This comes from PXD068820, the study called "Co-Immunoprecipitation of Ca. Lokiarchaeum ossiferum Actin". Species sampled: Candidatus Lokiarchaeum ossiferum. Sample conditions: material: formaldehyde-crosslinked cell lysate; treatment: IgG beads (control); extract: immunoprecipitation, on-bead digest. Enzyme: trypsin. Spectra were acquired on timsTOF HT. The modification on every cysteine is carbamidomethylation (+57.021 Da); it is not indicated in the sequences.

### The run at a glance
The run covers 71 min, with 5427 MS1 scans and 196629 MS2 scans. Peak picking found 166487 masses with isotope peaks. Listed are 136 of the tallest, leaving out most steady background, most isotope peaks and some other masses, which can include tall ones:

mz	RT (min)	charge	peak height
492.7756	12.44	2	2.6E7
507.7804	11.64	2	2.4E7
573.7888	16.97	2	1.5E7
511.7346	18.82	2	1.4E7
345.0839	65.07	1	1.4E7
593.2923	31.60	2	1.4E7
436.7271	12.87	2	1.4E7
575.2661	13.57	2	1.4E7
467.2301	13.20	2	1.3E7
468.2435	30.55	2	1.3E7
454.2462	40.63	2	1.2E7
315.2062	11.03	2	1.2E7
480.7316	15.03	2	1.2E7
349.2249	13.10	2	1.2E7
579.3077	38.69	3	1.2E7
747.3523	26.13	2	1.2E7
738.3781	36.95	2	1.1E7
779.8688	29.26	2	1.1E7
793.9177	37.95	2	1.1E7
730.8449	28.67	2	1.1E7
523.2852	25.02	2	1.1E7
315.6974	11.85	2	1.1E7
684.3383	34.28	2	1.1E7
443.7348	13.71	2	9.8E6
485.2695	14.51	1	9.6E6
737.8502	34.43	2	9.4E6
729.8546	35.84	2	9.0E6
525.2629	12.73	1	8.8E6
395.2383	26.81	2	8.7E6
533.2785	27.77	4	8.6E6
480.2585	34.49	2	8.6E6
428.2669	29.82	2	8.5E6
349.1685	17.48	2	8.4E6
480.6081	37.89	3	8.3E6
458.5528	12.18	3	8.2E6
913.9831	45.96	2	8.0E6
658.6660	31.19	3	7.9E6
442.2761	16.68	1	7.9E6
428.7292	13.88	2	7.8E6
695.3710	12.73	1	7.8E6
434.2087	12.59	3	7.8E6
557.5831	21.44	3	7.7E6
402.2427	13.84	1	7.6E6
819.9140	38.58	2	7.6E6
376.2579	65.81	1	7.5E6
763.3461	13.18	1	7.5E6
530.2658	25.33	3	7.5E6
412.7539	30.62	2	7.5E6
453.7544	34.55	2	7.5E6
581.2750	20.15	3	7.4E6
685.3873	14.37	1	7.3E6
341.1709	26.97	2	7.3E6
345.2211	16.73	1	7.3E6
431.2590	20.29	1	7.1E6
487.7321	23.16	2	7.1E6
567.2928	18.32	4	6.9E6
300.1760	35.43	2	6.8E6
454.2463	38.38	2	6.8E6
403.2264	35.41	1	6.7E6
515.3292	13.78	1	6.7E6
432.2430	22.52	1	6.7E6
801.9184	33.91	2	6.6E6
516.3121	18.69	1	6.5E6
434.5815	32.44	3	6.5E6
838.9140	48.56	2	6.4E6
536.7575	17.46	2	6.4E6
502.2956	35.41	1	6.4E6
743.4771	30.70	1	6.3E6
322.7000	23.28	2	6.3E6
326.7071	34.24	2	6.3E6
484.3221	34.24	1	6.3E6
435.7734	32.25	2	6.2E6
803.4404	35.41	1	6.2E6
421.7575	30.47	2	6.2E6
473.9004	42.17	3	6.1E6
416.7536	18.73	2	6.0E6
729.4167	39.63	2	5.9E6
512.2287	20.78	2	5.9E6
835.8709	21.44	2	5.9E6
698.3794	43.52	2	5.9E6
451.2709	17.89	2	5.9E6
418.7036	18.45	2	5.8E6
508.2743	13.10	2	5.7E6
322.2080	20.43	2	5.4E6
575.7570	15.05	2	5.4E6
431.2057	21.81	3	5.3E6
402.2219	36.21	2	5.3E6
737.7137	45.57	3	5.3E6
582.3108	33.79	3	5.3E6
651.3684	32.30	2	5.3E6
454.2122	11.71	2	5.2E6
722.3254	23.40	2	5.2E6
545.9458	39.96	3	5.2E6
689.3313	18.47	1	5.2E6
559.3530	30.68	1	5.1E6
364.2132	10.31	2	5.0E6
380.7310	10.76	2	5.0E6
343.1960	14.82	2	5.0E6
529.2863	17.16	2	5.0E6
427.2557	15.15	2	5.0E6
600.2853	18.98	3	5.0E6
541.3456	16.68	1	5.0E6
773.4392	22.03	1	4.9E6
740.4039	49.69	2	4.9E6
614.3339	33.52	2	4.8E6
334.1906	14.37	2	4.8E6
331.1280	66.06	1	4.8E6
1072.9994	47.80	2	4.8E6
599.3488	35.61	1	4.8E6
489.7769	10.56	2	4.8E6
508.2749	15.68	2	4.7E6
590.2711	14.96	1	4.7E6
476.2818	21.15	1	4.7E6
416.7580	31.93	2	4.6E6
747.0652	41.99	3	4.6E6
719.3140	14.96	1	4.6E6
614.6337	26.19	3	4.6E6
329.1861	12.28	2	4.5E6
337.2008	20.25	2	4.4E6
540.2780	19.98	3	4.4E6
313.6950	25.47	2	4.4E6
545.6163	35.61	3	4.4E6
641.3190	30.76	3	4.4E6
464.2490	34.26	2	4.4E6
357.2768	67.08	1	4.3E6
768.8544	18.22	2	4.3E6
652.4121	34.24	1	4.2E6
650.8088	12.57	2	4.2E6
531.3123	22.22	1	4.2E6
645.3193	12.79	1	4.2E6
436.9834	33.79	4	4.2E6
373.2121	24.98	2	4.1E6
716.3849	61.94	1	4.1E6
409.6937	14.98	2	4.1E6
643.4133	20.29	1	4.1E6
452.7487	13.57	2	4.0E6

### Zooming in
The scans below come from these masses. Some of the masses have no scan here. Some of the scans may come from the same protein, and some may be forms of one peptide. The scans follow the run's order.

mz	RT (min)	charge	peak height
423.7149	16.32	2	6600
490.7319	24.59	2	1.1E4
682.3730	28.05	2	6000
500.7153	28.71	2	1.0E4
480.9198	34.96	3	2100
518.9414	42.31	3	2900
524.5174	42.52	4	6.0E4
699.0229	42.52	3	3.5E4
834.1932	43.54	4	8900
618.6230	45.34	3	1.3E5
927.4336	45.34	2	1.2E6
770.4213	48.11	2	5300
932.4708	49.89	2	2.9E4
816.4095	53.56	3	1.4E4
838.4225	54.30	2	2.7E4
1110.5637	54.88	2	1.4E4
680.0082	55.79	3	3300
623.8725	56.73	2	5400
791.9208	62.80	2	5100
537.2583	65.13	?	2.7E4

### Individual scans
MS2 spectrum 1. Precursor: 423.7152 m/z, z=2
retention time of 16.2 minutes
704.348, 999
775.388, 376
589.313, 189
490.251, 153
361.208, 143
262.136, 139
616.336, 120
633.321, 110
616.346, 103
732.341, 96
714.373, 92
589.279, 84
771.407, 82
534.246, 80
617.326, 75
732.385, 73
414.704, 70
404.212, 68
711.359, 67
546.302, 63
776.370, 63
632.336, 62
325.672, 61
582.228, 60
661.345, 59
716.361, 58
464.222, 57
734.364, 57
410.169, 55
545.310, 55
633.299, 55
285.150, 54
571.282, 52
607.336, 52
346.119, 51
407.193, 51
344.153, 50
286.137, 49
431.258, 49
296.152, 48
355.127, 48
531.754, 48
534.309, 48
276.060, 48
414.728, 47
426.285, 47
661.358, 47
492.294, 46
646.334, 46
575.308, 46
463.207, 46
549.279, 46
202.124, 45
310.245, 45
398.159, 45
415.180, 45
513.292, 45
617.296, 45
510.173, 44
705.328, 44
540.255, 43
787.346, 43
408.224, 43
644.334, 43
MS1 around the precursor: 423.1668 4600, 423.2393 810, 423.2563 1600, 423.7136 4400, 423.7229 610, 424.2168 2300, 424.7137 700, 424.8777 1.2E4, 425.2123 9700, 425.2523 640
Fragment assignments:
  262.136 y2
  361.208 y3
  490.251 y4
  589.313 y5
  704.348 y6
  775.388 y7
  414.704 precursor-H2O^2
  286.137 int ADV
  415.180 int ADVE
Candidate: AADVEVDK
Est. probability: 0.99
Protein: Large ribosomal subunit protein P1 (rpl12, A0ABY6HWP2)

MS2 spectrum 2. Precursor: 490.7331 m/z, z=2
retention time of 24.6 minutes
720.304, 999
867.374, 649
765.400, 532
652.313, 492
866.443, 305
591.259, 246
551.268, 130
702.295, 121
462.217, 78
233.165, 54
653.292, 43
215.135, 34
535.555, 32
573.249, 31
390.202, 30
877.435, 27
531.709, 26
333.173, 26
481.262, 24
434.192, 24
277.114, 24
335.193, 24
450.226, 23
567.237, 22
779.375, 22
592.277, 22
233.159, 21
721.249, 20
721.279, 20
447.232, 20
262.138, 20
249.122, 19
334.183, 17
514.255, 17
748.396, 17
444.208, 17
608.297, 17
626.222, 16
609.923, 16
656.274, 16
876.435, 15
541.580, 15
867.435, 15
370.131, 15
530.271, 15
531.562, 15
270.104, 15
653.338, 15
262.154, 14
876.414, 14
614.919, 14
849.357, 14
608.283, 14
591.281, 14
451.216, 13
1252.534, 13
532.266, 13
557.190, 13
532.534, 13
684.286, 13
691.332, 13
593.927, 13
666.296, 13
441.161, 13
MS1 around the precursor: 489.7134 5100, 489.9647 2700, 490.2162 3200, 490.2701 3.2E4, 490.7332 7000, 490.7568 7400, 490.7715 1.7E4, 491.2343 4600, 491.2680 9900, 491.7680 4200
Fragment assignments:
  262.138 y2
  333.173 y3
  462.217 y4
  591.259 y5
  720.304 y6
  867.374 y7
  434.192 y7^2
  390.202 b3
  444.208 y4-H2O
  573.249 y5-H2O
  702.295 y6-H2O
  849.357 y7-H2O
  233.165 a2
Candidate: LFEEEADK
Est. probability: 0.99
Protein: 3-ketoacyl-CoA thiolase (NEF87_001314, A0ABY6HRC0)

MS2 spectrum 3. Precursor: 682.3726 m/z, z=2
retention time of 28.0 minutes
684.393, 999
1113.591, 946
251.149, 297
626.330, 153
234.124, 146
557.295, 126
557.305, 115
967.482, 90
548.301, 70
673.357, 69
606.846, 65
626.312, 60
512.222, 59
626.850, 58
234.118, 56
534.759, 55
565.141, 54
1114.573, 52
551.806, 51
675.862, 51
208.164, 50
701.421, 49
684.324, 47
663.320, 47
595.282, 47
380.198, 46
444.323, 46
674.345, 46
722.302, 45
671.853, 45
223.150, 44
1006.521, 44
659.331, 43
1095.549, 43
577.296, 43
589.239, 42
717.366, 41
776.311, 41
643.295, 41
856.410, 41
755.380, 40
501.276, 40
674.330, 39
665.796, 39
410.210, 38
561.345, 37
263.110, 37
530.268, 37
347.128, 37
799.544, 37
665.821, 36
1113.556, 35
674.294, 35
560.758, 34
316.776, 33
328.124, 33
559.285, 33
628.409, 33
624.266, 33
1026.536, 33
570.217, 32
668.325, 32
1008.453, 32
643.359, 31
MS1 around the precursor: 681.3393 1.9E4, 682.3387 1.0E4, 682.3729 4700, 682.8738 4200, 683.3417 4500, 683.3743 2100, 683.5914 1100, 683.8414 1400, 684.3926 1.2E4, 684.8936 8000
Fragment assignments:
  444.323 y4
  701.421 y7
  1113.591 y11
  557.295 y11^2
  251.149 b2
  663.320 b6
  684.393 y7-NH3
  548.301 y11-H2O^2
  673.357 precursor-H2O^2
Candidate: LHPNNSAADLAIK
Est. probability: 0.90
Protein: Large ribosomal subunit protein uL23 (rpl23, A0ABY6HVP3)

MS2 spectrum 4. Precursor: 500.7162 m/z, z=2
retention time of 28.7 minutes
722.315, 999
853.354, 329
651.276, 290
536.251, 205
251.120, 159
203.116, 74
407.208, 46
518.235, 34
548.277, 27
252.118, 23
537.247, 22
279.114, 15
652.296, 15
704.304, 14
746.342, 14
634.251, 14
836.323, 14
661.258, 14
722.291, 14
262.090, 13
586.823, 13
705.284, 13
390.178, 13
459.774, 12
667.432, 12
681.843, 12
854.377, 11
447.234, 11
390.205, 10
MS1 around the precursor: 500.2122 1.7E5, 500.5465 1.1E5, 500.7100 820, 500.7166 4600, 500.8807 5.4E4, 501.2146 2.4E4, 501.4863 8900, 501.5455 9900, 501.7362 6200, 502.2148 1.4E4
Fragment assignments:
  407.208 y3
  536.251 y4
  651.276 y5
  722.315 y6
  853.354 y7
  279.114 b2
  390.178 y3-NH3
  518.235 y4-H2O
  634.251 y5-NH3
  704.304 y6-H2O
  705.284 y6-NH3
  836.323 y7-NH3
  251.120 a2
Candidate: FMADEMTR
Est. probability: 0.99
Protein: Roadblock/LAMTOR2 domain-containing protein (NEF87_005051, A0ABY6I1V9)

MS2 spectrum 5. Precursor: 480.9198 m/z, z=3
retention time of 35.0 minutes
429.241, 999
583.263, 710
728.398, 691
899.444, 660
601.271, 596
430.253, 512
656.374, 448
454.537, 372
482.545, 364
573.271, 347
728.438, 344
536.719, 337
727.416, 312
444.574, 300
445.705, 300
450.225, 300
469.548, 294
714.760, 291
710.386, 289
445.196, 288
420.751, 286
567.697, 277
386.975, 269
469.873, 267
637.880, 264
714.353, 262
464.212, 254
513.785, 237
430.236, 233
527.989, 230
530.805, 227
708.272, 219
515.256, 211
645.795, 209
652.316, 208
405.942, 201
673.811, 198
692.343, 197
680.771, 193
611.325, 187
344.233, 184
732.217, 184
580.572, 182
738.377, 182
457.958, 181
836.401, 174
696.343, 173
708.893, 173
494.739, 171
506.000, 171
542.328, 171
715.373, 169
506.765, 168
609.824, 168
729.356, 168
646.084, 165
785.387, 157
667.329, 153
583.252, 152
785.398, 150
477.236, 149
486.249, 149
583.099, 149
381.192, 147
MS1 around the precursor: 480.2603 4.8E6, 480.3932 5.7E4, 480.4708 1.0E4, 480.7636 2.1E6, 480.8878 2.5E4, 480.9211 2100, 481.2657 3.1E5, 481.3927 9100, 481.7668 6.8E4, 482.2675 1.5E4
Fragment assignments:
  429.241 y4
  542.328 y5
  656.374 y6
  727.416 y7
  420.751 y8^2
  601.271 b6
  714.353 b7
  785.398 b8
  899.444 b9
  450.225 b9^2
  506.765 b10^2
  710.386 y7-NH3
  583.263 b6-H2O
  696.343 b7-H2O
Candidate: GHFSATIANLPGQK
Est. probability: 0.90
Protein: Ribosomal RNA small subunit methyltransferase Nep1 (NEF87_001156, A0ABY6HN67)

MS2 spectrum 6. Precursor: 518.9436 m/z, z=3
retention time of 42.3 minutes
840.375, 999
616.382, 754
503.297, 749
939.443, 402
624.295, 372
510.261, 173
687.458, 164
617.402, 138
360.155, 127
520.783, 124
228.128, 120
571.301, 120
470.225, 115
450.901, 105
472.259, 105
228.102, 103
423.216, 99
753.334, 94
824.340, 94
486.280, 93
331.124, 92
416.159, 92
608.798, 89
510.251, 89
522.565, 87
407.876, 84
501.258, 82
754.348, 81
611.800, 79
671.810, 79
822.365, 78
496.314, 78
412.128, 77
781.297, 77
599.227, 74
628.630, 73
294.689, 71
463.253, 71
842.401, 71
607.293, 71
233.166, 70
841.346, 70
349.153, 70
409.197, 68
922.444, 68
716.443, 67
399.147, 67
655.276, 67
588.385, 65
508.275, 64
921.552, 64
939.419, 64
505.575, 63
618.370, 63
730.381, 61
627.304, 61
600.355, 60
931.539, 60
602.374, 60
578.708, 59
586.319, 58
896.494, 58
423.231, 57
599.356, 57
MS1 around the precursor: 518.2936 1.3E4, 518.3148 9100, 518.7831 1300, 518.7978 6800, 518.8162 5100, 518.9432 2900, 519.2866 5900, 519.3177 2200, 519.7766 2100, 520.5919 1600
Fragment assignments:
  423.216 y3
  510.251 y4
  624.295 y5
  753.334 y6
  840.375 y7
  939.443 y8
  470.225 y8^2
  503.297 b4
  616.382 b5
  931.539 b8
  822.365 y7-H2O
  486.280 b4-NH3
  599.356 b5-NH3
  588.385 a5
  331.124 int SEN
  349.153 int NSF
Candidate: KLNFIVSENSFEK
Est. probability: 0.99
Protein: Pyridine nucleotide-disulfide oxidoreductase (NEF87_002007, A0ABY6HQF3)

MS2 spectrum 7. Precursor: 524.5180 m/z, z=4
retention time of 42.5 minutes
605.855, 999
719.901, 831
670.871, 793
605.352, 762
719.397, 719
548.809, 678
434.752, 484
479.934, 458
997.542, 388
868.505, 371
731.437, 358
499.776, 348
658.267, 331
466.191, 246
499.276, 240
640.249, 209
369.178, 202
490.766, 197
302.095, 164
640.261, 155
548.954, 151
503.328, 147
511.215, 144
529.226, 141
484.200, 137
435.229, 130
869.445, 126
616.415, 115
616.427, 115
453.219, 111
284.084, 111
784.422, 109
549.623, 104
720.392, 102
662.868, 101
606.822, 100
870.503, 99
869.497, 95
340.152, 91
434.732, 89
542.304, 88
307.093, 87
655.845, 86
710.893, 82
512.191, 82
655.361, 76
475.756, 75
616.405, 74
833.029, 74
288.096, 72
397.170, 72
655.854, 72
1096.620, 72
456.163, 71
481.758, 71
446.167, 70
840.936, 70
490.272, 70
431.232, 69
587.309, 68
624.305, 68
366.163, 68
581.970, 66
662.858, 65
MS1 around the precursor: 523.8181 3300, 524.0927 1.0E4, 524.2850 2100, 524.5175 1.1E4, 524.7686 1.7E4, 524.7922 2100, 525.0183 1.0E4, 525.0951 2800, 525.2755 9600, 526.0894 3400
Fragment assignments:
  503.328 y4
  616.415 y5
  731.437 y6
  868.505 y7
  434.752 y7^2
  997.542 y8
  499.276 y8^2
  1096.620 y9
  548.809 y9^2
  605.352 y10^2
  670.871 y11^2
  719.397 y12^2
  479.934 y12^3
  840.936 y14^2
  302.095 b3
  529.226 b5
  658.267 b6
  490.272 y8-H2O^2
  490.766 y8-NH3^2
  710.893 y12-NH3^2
  284.084 b3-H2O
  397.170 b4-H2O
  511.215 b5-H2O
  512.191 b5-NH3
  640.261 b6-H2O
  605.855 y10^2 M+1
  719.901 y12^2 M+1
Candidate: EGDLNEPMLVEHDLSIRK
Est. probability: 0.99
Protein: 3-ketoacyl-CoA thiolase (NEF87_001314, A0ABY6HRC0)

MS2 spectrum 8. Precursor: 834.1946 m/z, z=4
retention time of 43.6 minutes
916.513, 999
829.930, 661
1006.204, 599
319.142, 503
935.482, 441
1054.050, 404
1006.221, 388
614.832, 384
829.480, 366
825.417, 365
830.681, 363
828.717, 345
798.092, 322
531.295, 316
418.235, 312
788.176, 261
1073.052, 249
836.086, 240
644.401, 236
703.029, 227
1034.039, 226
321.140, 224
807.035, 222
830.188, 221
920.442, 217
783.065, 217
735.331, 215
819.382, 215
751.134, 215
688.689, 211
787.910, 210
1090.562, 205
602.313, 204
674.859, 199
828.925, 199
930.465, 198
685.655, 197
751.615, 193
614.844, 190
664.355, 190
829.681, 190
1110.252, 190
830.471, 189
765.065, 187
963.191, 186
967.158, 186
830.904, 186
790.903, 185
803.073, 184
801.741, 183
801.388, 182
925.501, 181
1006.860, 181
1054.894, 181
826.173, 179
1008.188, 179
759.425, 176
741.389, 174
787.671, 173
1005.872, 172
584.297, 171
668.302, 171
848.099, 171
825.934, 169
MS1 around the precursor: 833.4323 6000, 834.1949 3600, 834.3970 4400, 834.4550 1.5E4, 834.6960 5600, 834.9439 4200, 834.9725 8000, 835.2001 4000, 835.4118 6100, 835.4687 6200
Fragment assignments:
  664.355 y6
  1090.562 y11
  602.313 y12^2
  1034.039 y19^2
  925.501 b8
  829.681 precursor-NH3^4
  829.930 precursor-NH3^4 M+1
  830.188 precursor-NH3^4 M+2
Candidate: NSEKRGRPDILHHFLLDTLGSPANFAGEIK isolated at M+1
Est. probability: 0.25
Next best: N[Deamidated]SEKRGRPDILHHFLLDTLGSPANFAGEIK (0.15); something else (0.60)
The 1 Da shift has two readings: isotope or deamidation.
Protein: Ribosomal RNA small subunit methyltransferase Nep1 (NEF87_001156, A0ABY6HN67), if the peptide is right

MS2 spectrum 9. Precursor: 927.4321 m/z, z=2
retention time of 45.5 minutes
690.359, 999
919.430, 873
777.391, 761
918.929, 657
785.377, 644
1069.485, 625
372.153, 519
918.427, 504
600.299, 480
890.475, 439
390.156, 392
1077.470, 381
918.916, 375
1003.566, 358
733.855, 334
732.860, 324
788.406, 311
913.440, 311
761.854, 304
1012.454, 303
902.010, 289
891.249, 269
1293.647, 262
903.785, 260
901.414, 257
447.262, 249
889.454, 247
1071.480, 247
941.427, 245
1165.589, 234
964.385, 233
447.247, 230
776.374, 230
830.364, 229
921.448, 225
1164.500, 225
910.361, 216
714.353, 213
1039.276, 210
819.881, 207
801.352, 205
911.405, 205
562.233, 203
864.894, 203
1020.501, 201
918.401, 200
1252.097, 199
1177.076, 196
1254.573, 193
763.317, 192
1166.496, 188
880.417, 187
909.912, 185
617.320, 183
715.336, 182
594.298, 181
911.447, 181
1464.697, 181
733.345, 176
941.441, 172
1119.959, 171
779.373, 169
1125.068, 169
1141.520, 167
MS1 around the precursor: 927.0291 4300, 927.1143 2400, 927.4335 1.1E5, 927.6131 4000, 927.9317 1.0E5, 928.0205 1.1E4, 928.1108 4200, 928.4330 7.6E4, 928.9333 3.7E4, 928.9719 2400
Fragment assignments:
  941.427 y8
  1012.454 y9
  1069.485 y10
  1254.573 y12
  1464.697 y14
  732.860 y14^2
  776.374 y15^2
  819.881 y16^2
  390.156 b5
  600.299 b7
  714.353 b8
  785.377 b9
  913.440 b11
  372.153 b5-H2O
  918.427 precursor-H2O^2
  918.916 precursor-NH3^2
  918.929 precursor-H2O^2 M+1
  919.430 precursor-H2O^2 M+2
Candidate: AGSSSPLNAGAATCMLMSK
Est. probability: 0.90
Protein: 3-ketoacyl-CoA thiolase (NEF87_001314, A0ABY6HRC0)

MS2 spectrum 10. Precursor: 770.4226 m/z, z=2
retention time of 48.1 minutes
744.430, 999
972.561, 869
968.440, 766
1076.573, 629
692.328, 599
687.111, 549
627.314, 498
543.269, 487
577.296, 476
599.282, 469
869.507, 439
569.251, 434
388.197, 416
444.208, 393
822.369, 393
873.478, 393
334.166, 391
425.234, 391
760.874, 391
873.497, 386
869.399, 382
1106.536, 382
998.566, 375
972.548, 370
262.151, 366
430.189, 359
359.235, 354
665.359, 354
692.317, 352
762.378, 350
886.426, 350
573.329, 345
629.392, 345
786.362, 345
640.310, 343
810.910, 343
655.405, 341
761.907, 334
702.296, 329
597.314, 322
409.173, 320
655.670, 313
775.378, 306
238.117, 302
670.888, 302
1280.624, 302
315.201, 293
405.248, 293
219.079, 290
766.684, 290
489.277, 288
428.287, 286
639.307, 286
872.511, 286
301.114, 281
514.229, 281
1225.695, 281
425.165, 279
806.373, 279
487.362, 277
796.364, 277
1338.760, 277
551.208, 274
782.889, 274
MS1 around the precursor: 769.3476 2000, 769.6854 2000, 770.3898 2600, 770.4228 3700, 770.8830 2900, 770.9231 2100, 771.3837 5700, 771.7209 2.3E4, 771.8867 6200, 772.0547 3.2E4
Fragment assignments:
  315.201 y3
  655.405 y6
  869.507 y8
  1338.760 y12
  444.208 b4
  543.269 b5
  786.362 b7
  761.907 precursor-NH3^2
Candidate: NSLEVQDVLLNPAK
Est. probability: 0.90
Protein: Uncharacterized protein (NEF87_002914, A0ABY6HSZ7)

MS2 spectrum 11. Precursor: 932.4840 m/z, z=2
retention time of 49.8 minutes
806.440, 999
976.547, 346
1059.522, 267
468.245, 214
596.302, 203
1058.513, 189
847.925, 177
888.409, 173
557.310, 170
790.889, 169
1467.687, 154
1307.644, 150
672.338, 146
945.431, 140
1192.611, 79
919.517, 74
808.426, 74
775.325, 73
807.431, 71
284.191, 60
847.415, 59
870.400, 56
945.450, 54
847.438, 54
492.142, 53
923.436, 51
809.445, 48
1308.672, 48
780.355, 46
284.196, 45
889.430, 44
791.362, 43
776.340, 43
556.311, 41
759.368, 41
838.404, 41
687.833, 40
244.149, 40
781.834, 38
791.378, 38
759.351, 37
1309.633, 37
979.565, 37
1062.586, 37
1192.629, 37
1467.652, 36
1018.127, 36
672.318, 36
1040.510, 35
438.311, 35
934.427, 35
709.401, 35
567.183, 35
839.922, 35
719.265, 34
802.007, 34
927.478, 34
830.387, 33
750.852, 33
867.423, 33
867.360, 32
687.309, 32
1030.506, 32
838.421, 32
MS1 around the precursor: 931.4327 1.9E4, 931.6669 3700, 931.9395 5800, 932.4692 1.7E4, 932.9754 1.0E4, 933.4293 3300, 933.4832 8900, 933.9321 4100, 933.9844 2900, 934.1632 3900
Fragment assignments:
  468.245 y4
  596.302 y5
  806.440 y7
  919.517 y8
  976.547 y9
  1192.629 y11
  1307.644 y12
  1467.687 y13
  790.889 y14^2
  284.196 b3
  557.310 b5
  672.338 b6
  759.368 b7
  888.409 b8
  945.431 b9
  1058.513 b10
  838.421 y15-H2O^2
  870.400 b8-H2O
  1040.510 b10-H2O
  492.142 int CDSE
Candidate: AVIICDSEGLPIQSSFK
Est. probability: 0.99
Protein: Roadblock/LAMTOR2 domain-containing protein (NEF87_005051, A0ABY6I1V9)

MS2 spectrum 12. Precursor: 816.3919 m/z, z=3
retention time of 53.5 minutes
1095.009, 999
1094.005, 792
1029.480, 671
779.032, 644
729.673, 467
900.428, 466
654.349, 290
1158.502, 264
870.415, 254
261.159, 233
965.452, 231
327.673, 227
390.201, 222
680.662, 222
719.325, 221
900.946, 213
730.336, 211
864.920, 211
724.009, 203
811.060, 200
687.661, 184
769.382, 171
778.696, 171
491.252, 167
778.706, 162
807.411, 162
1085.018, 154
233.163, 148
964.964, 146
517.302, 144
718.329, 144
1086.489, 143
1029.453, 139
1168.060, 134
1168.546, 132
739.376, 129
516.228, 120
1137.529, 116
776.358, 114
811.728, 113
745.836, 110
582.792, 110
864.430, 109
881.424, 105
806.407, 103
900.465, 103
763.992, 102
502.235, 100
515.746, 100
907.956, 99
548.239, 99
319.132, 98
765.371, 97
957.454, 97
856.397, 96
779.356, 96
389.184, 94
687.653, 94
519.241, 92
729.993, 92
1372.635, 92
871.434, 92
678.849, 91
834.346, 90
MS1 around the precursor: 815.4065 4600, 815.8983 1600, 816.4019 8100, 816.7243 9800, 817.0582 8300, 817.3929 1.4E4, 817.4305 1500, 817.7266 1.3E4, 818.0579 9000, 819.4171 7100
Fragment assignments:
  654.349 y5
  327.673 y5^2
  769.382 y6
  900.428 y7
  1029.453 y8
  1158.502 y9
  1372.635 y11
  807.411 y13^2
  864.920 y14^2
  964.964 y16^2
  1029.480 y17^2
  1094.005 y18^2
  729.673 y18^3
  778.696 y19^3
  261.159 b2
  390.201 b3
  519.241 b4
  719.325 b6
  834.346 b7
  856.397 y14-NH3^2
  1085.018 y18-H2O^2
  765.371 b13-H2O^2
  233.163 a2
  491.252 a4
Candidate: LFEEEADKITIEEMDHWGVR
Est. probability: 0.99
Protein: 3-ketoacyl-CoA thiolase (NEF87_001314, A0ABY6HRC0)

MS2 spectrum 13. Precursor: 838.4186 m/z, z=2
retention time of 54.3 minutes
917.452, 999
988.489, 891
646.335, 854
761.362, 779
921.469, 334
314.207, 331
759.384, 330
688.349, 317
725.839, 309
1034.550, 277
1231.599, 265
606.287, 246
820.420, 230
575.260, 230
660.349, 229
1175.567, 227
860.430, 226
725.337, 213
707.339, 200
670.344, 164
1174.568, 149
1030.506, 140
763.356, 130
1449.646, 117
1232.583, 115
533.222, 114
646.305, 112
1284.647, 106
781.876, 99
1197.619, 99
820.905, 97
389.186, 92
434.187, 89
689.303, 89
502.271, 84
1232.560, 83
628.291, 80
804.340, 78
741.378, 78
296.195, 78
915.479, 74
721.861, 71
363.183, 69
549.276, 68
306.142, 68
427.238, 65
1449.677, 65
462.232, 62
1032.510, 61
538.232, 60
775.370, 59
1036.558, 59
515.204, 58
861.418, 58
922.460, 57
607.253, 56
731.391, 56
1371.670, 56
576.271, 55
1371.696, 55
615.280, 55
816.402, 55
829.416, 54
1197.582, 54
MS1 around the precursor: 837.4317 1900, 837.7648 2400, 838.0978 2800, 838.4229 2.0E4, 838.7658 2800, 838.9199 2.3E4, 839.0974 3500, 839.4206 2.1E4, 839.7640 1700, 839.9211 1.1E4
Fragment assignments:
  363.183 y3
  549.276 y5
  646.335 y6
  761.362 y7
  860.430 y8
  917.452 y9
  988.489 y10
  1174.568 y11
  1231.599 y12
  1449.677 y14
  725.337 y14^2
  781.876 y15^2
  314.207 b3
  502.271 b5
  688.349 b6
  759.384 b7
  816.402 b8
  915.479 b9
  1030.506 b10
  296.195 b3-H2O
  427.238 b4-H2O
  670.344 b6-H2O
  741.378 b7-H2O
  731.391 a7
  829.416 precursor-H2O^2
  389.186 int ISMG
  725.839 y14^2 M+1
Candidate: IISMGWAGVDPSVMGR
Est. probability: 0.99
Protein: 3-ketoacyl-CoA thiolase (NEF87_001314, A0ABY6HRC0)

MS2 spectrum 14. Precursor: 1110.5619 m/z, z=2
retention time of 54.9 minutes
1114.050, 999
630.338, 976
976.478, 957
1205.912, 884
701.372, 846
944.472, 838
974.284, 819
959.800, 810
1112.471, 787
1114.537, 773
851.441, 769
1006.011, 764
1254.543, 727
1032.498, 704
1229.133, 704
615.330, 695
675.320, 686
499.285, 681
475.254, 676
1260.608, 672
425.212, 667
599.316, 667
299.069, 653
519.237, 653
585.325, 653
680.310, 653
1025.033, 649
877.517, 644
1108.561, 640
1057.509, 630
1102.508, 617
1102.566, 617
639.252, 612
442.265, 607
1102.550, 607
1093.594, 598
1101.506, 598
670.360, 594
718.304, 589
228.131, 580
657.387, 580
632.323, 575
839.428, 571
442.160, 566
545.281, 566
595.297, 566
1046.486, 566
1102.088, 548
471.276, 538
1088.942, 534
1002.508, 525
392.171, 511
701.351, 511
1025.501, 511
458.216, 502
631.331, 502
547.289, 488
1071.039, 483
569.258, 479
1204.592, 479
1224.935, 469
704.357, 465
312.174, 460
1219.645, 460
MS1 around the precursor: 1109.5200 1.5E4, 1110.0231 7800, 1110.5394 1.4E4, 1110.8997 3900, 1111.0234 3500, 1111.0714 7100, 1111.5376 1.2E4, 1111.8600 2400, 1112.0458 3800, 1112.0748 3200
Fragment assignments:
  1108.561 y11
  1032.498 y21^2
  442.265 b5
  499.285 b6
  630.338 b7
  701.372 b8
  1204.592 y12-H2O
Candidate: GVITAGMASPLNAGAATCVLMSK
Est. probability: 0.65
Next best: DDDISNFKIYVNLTRNHR (0.05); something else (0.30)
More than one sequence is compatible with the scan.
Protein: a variant or close relative of 3-ketoacyl-CoA thiolase (NEF87_001314, A0ABY6HRC0), if the peptide is right

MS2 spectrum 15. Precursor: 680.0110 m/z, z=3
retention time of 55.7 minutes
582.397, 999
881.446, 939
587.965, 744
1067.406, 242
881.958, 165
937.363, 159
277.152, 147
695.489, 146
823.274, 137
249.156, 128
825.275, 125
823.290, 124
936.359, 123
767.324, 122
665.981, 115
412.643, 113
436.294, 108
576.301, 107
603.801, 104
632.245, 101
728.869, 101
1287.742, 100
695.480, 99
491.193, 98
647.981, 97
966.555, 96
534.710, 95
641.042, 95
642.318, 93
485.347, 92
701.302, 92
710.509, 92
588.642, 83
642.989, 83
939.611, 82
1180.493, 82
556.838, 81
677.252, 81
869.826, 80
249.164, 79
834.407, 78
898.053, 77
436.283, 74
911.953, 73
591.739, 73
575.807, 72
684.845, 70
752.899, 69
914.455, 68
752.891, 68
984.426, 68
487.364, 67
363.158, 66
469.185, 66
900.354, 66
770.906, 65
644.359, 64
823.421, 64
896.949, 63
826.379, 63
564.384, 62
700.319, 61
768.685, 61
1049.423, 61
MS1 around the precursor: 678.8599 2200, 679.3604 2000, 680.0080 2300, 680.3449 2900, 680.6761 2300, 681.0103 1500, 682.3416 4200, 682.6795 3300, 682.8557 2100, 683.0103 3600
Fragment assignments:
  485.347 y4
  582.397 y5
  695.480 y6
  939.611 y8
  752.899 y13^2
  881.446 y15^2
  587.965 y15^3
  642.318 y16^3
  277.152 b2
  249.156 a2
  436.294 int PPIK
Candidate: LYPCSMTMDLMIPPIKK
Est. probability: 0.90
Protein: Pyridine nucleotide-disulfide oxidoreductase (NEF87_002007, A0ABY6HQF3)

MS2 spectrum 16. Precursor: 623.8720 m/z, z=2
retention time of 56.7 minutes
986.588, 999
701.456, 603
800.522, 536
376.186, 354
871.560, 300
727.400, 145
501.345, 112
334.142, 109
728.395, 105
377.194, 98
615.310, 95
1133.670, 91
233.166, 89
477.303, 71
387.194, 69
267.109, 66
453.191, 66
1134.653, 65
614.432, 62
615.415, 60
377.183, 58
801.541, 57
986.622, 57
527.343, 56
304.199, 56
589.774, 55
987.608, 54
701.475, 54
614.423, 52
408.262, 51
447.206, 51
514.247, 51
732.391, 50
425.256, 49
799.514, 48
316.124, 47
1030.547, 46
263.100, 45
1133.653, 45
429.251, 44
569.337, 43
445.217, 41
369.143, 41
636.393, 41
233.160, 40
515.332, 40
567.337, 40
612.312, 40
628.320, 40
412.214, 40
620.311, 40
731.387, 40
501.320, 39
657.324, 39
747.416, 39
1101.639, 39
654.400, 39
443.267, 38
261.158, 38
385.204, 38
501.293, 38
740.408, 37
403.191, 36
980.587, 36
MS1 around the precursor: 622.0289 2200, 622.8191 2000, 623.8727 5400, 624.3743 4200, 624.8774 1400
Fragment assignments:
  614.423 y5
  701.456 y6
  800.522 y7
  871.560 y8
  986.588 y9
  1133.653 y10
  567.337 y10^2
  261.158 b2
  376.186 b3
  615.310 b6-H2O
  728.395 b7-H2O
  233.166 a2
  263.100 int FD
  334.142 int FDA
Candidate: IFDAVSLQILK
Est. probability: 0.99
Protein: Uridylate kinase (NEF87_002634, A0ABY6HV60)

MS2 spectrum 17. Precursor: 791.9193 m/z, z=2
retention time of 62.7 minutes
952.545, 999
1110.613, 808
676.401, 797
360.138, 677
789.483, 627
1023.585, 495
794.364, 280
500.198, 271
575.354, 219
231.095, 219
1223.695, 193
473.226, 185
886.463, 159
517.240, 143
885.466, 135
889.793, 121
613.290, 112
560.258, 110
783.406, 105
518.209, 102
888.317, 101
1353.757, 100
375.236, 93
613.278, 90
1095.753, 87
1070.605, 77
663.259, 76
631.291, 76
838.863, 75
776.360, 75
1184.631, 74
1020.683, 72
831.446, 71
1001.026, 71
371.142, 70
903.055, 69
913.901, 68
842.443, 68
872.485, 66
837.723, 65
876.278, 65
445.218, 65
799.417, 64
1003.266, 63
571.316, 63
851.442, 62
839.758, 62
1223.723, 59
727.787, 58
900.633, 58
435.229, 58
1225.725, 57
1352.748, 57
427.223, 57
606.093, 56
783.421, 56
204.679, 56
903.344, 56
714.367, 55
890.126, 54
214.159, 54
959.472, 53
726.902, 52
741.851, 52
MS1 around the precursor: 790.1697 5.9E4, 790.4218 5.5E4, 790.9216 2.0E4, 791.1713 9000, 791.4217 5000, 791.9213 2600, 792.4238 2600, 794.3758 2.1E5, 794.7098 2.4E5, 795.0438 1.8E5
Fragment assignments:
  375.236 y3
  575.354 y5
  676.401 y6
  789.483 y7
  952.545 y8
  1023.585 y9
  1110.613 y10
  1223.695 y11
  1352.748 y12
  231.095 b2
  360.138 b3
  473.226 b4
  560.258 b5
  631.291 b6
  794.364 b7
  613.278 b6-H2O
  776.360 b7-H2O
  783.406 precursor-NH3^2
Candidate: TEEISAYITSLISR
Est. probability: 0.99
Protein: Roadblock/LAMTOR2 domain-containing protein (NEF87_005051, A0ABY6I1V9)

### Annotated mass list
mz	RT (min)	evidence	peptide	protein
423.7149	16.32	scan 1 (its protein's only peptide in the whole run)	AADVEVDK	rpl12 (rests on one peptide)
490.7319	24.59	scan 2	LFEEEADK	3-ketoacyl-CoA thiolase (A0ABY6HRC0)
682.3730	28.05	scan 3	LHPNNSAADLAIK	rpl23
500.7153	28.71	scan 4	FMADEMTR	Roadblock/LAMTOR2 domain-containing protein (A0ABY6I1V9)
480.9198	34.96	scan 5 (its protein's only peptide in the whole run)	GHFSATIANLPGQK	Ribosomal RNA small subunit methyltransferase Nep1 (A0ABY6HN67) (rests on one peptide)
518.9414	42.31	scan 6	KLNFIVSENSFEK	Pyridine nucleotide-disulfide oxidoreductase (A0ABY6HQF3)
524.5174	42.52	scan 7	EGDLNEPMLVEHDLSIRK	3-ketoacyl-CoA thiolase (A0ABY6HRC0)
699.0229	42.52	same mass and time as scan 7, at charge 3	EGDLNEPMLVEHDLSIRK	3-ketoacyl-CoA thiolase (A0ABY6HRC0)
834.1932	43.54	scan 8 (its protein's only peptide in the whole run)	NSEKRGRPDILHHFLLDTLGSPANFAGEIK isolated at M+1 (only a guess)	Ribosomal RNA small subunit methyltransferase Nep1 (A0ABY6HN67), if the peptide is right (rests on one peptide)
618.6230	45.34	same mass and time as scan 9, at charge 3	AGSSSPLNAGAATCMLMSK	3-ketoacyl-CoA thiolase (A0ABY6HRC0)
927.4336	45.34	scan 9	AGSSSPLNAGAATCMLMSK	3-ketoacyl-CoA thiolase (A0ABY6HRC0)
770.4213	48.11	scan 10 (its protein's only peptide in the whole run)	NSLEVQDVLLNPAK	Uncharacterized protein (A0ABY6HSZ7) (rests on one peptide)
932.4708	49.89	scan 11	AVIICDSEGLPIQSSFK	Roadblock/LAMTOR2 domain-containing protein (A0ABY6I1V9)
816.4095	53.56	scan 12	LFEEEADKITIEEMDHWGVR	3-ketoacyl-CoA thiolase (A0ABY6HRC0)
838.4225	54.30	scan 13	IISMGWAGVDPSVMGR	3-ketoacyl-CoA thiolase (A0ABY6HRC0)
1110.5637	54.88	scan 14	GVITAGMASPLNAGAATCVLMSK (uncertain)	a variant or close relative of 3-ketoacyl-CoA thiolase (A0ABY6HRC0), if the peptide is right
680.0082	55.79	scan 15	LYPCSMTMDLMIPPIKK	Pyridine nucleotide-disulfide oxidoreductase (A0ABY6HQF3)
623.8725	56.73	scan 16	IFDAVSLQILK	Uridylate kinase (A0ABY6HV60)
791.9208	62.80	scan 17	TEEISAYITSLISR	Roadblock/LAMTOR2 domain-containing protein (A0ABY6I1V9)
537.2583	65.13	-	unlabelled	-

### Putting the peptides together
- Scans 2, 7, 9, 12 and 13: 5 peptides of 3-ketoacyl-CoA thiolase (NEF87_001314, A0ABY6HRC0). These scans cover residues 179-198, 224-241, 286-304 and 318-333 of its 437 residues. Scan 14 may belong here too.
- Scans 4, 11 and 17: 3 peptides of Roadblock/LAMTOR2 domain-containing protein (NEF87_005051, A0ABY6I1V9). These scans cover residues 14-38 and 45-58 of its 102 residues.
- Scans 6 and 15: 2 peptides of Pyridine nucleotide-disulfide oxidoreductase (NEF87_002007, A0ABY6HQF3). These scans cover residues 4-16 and 96-112 of its 141 residues.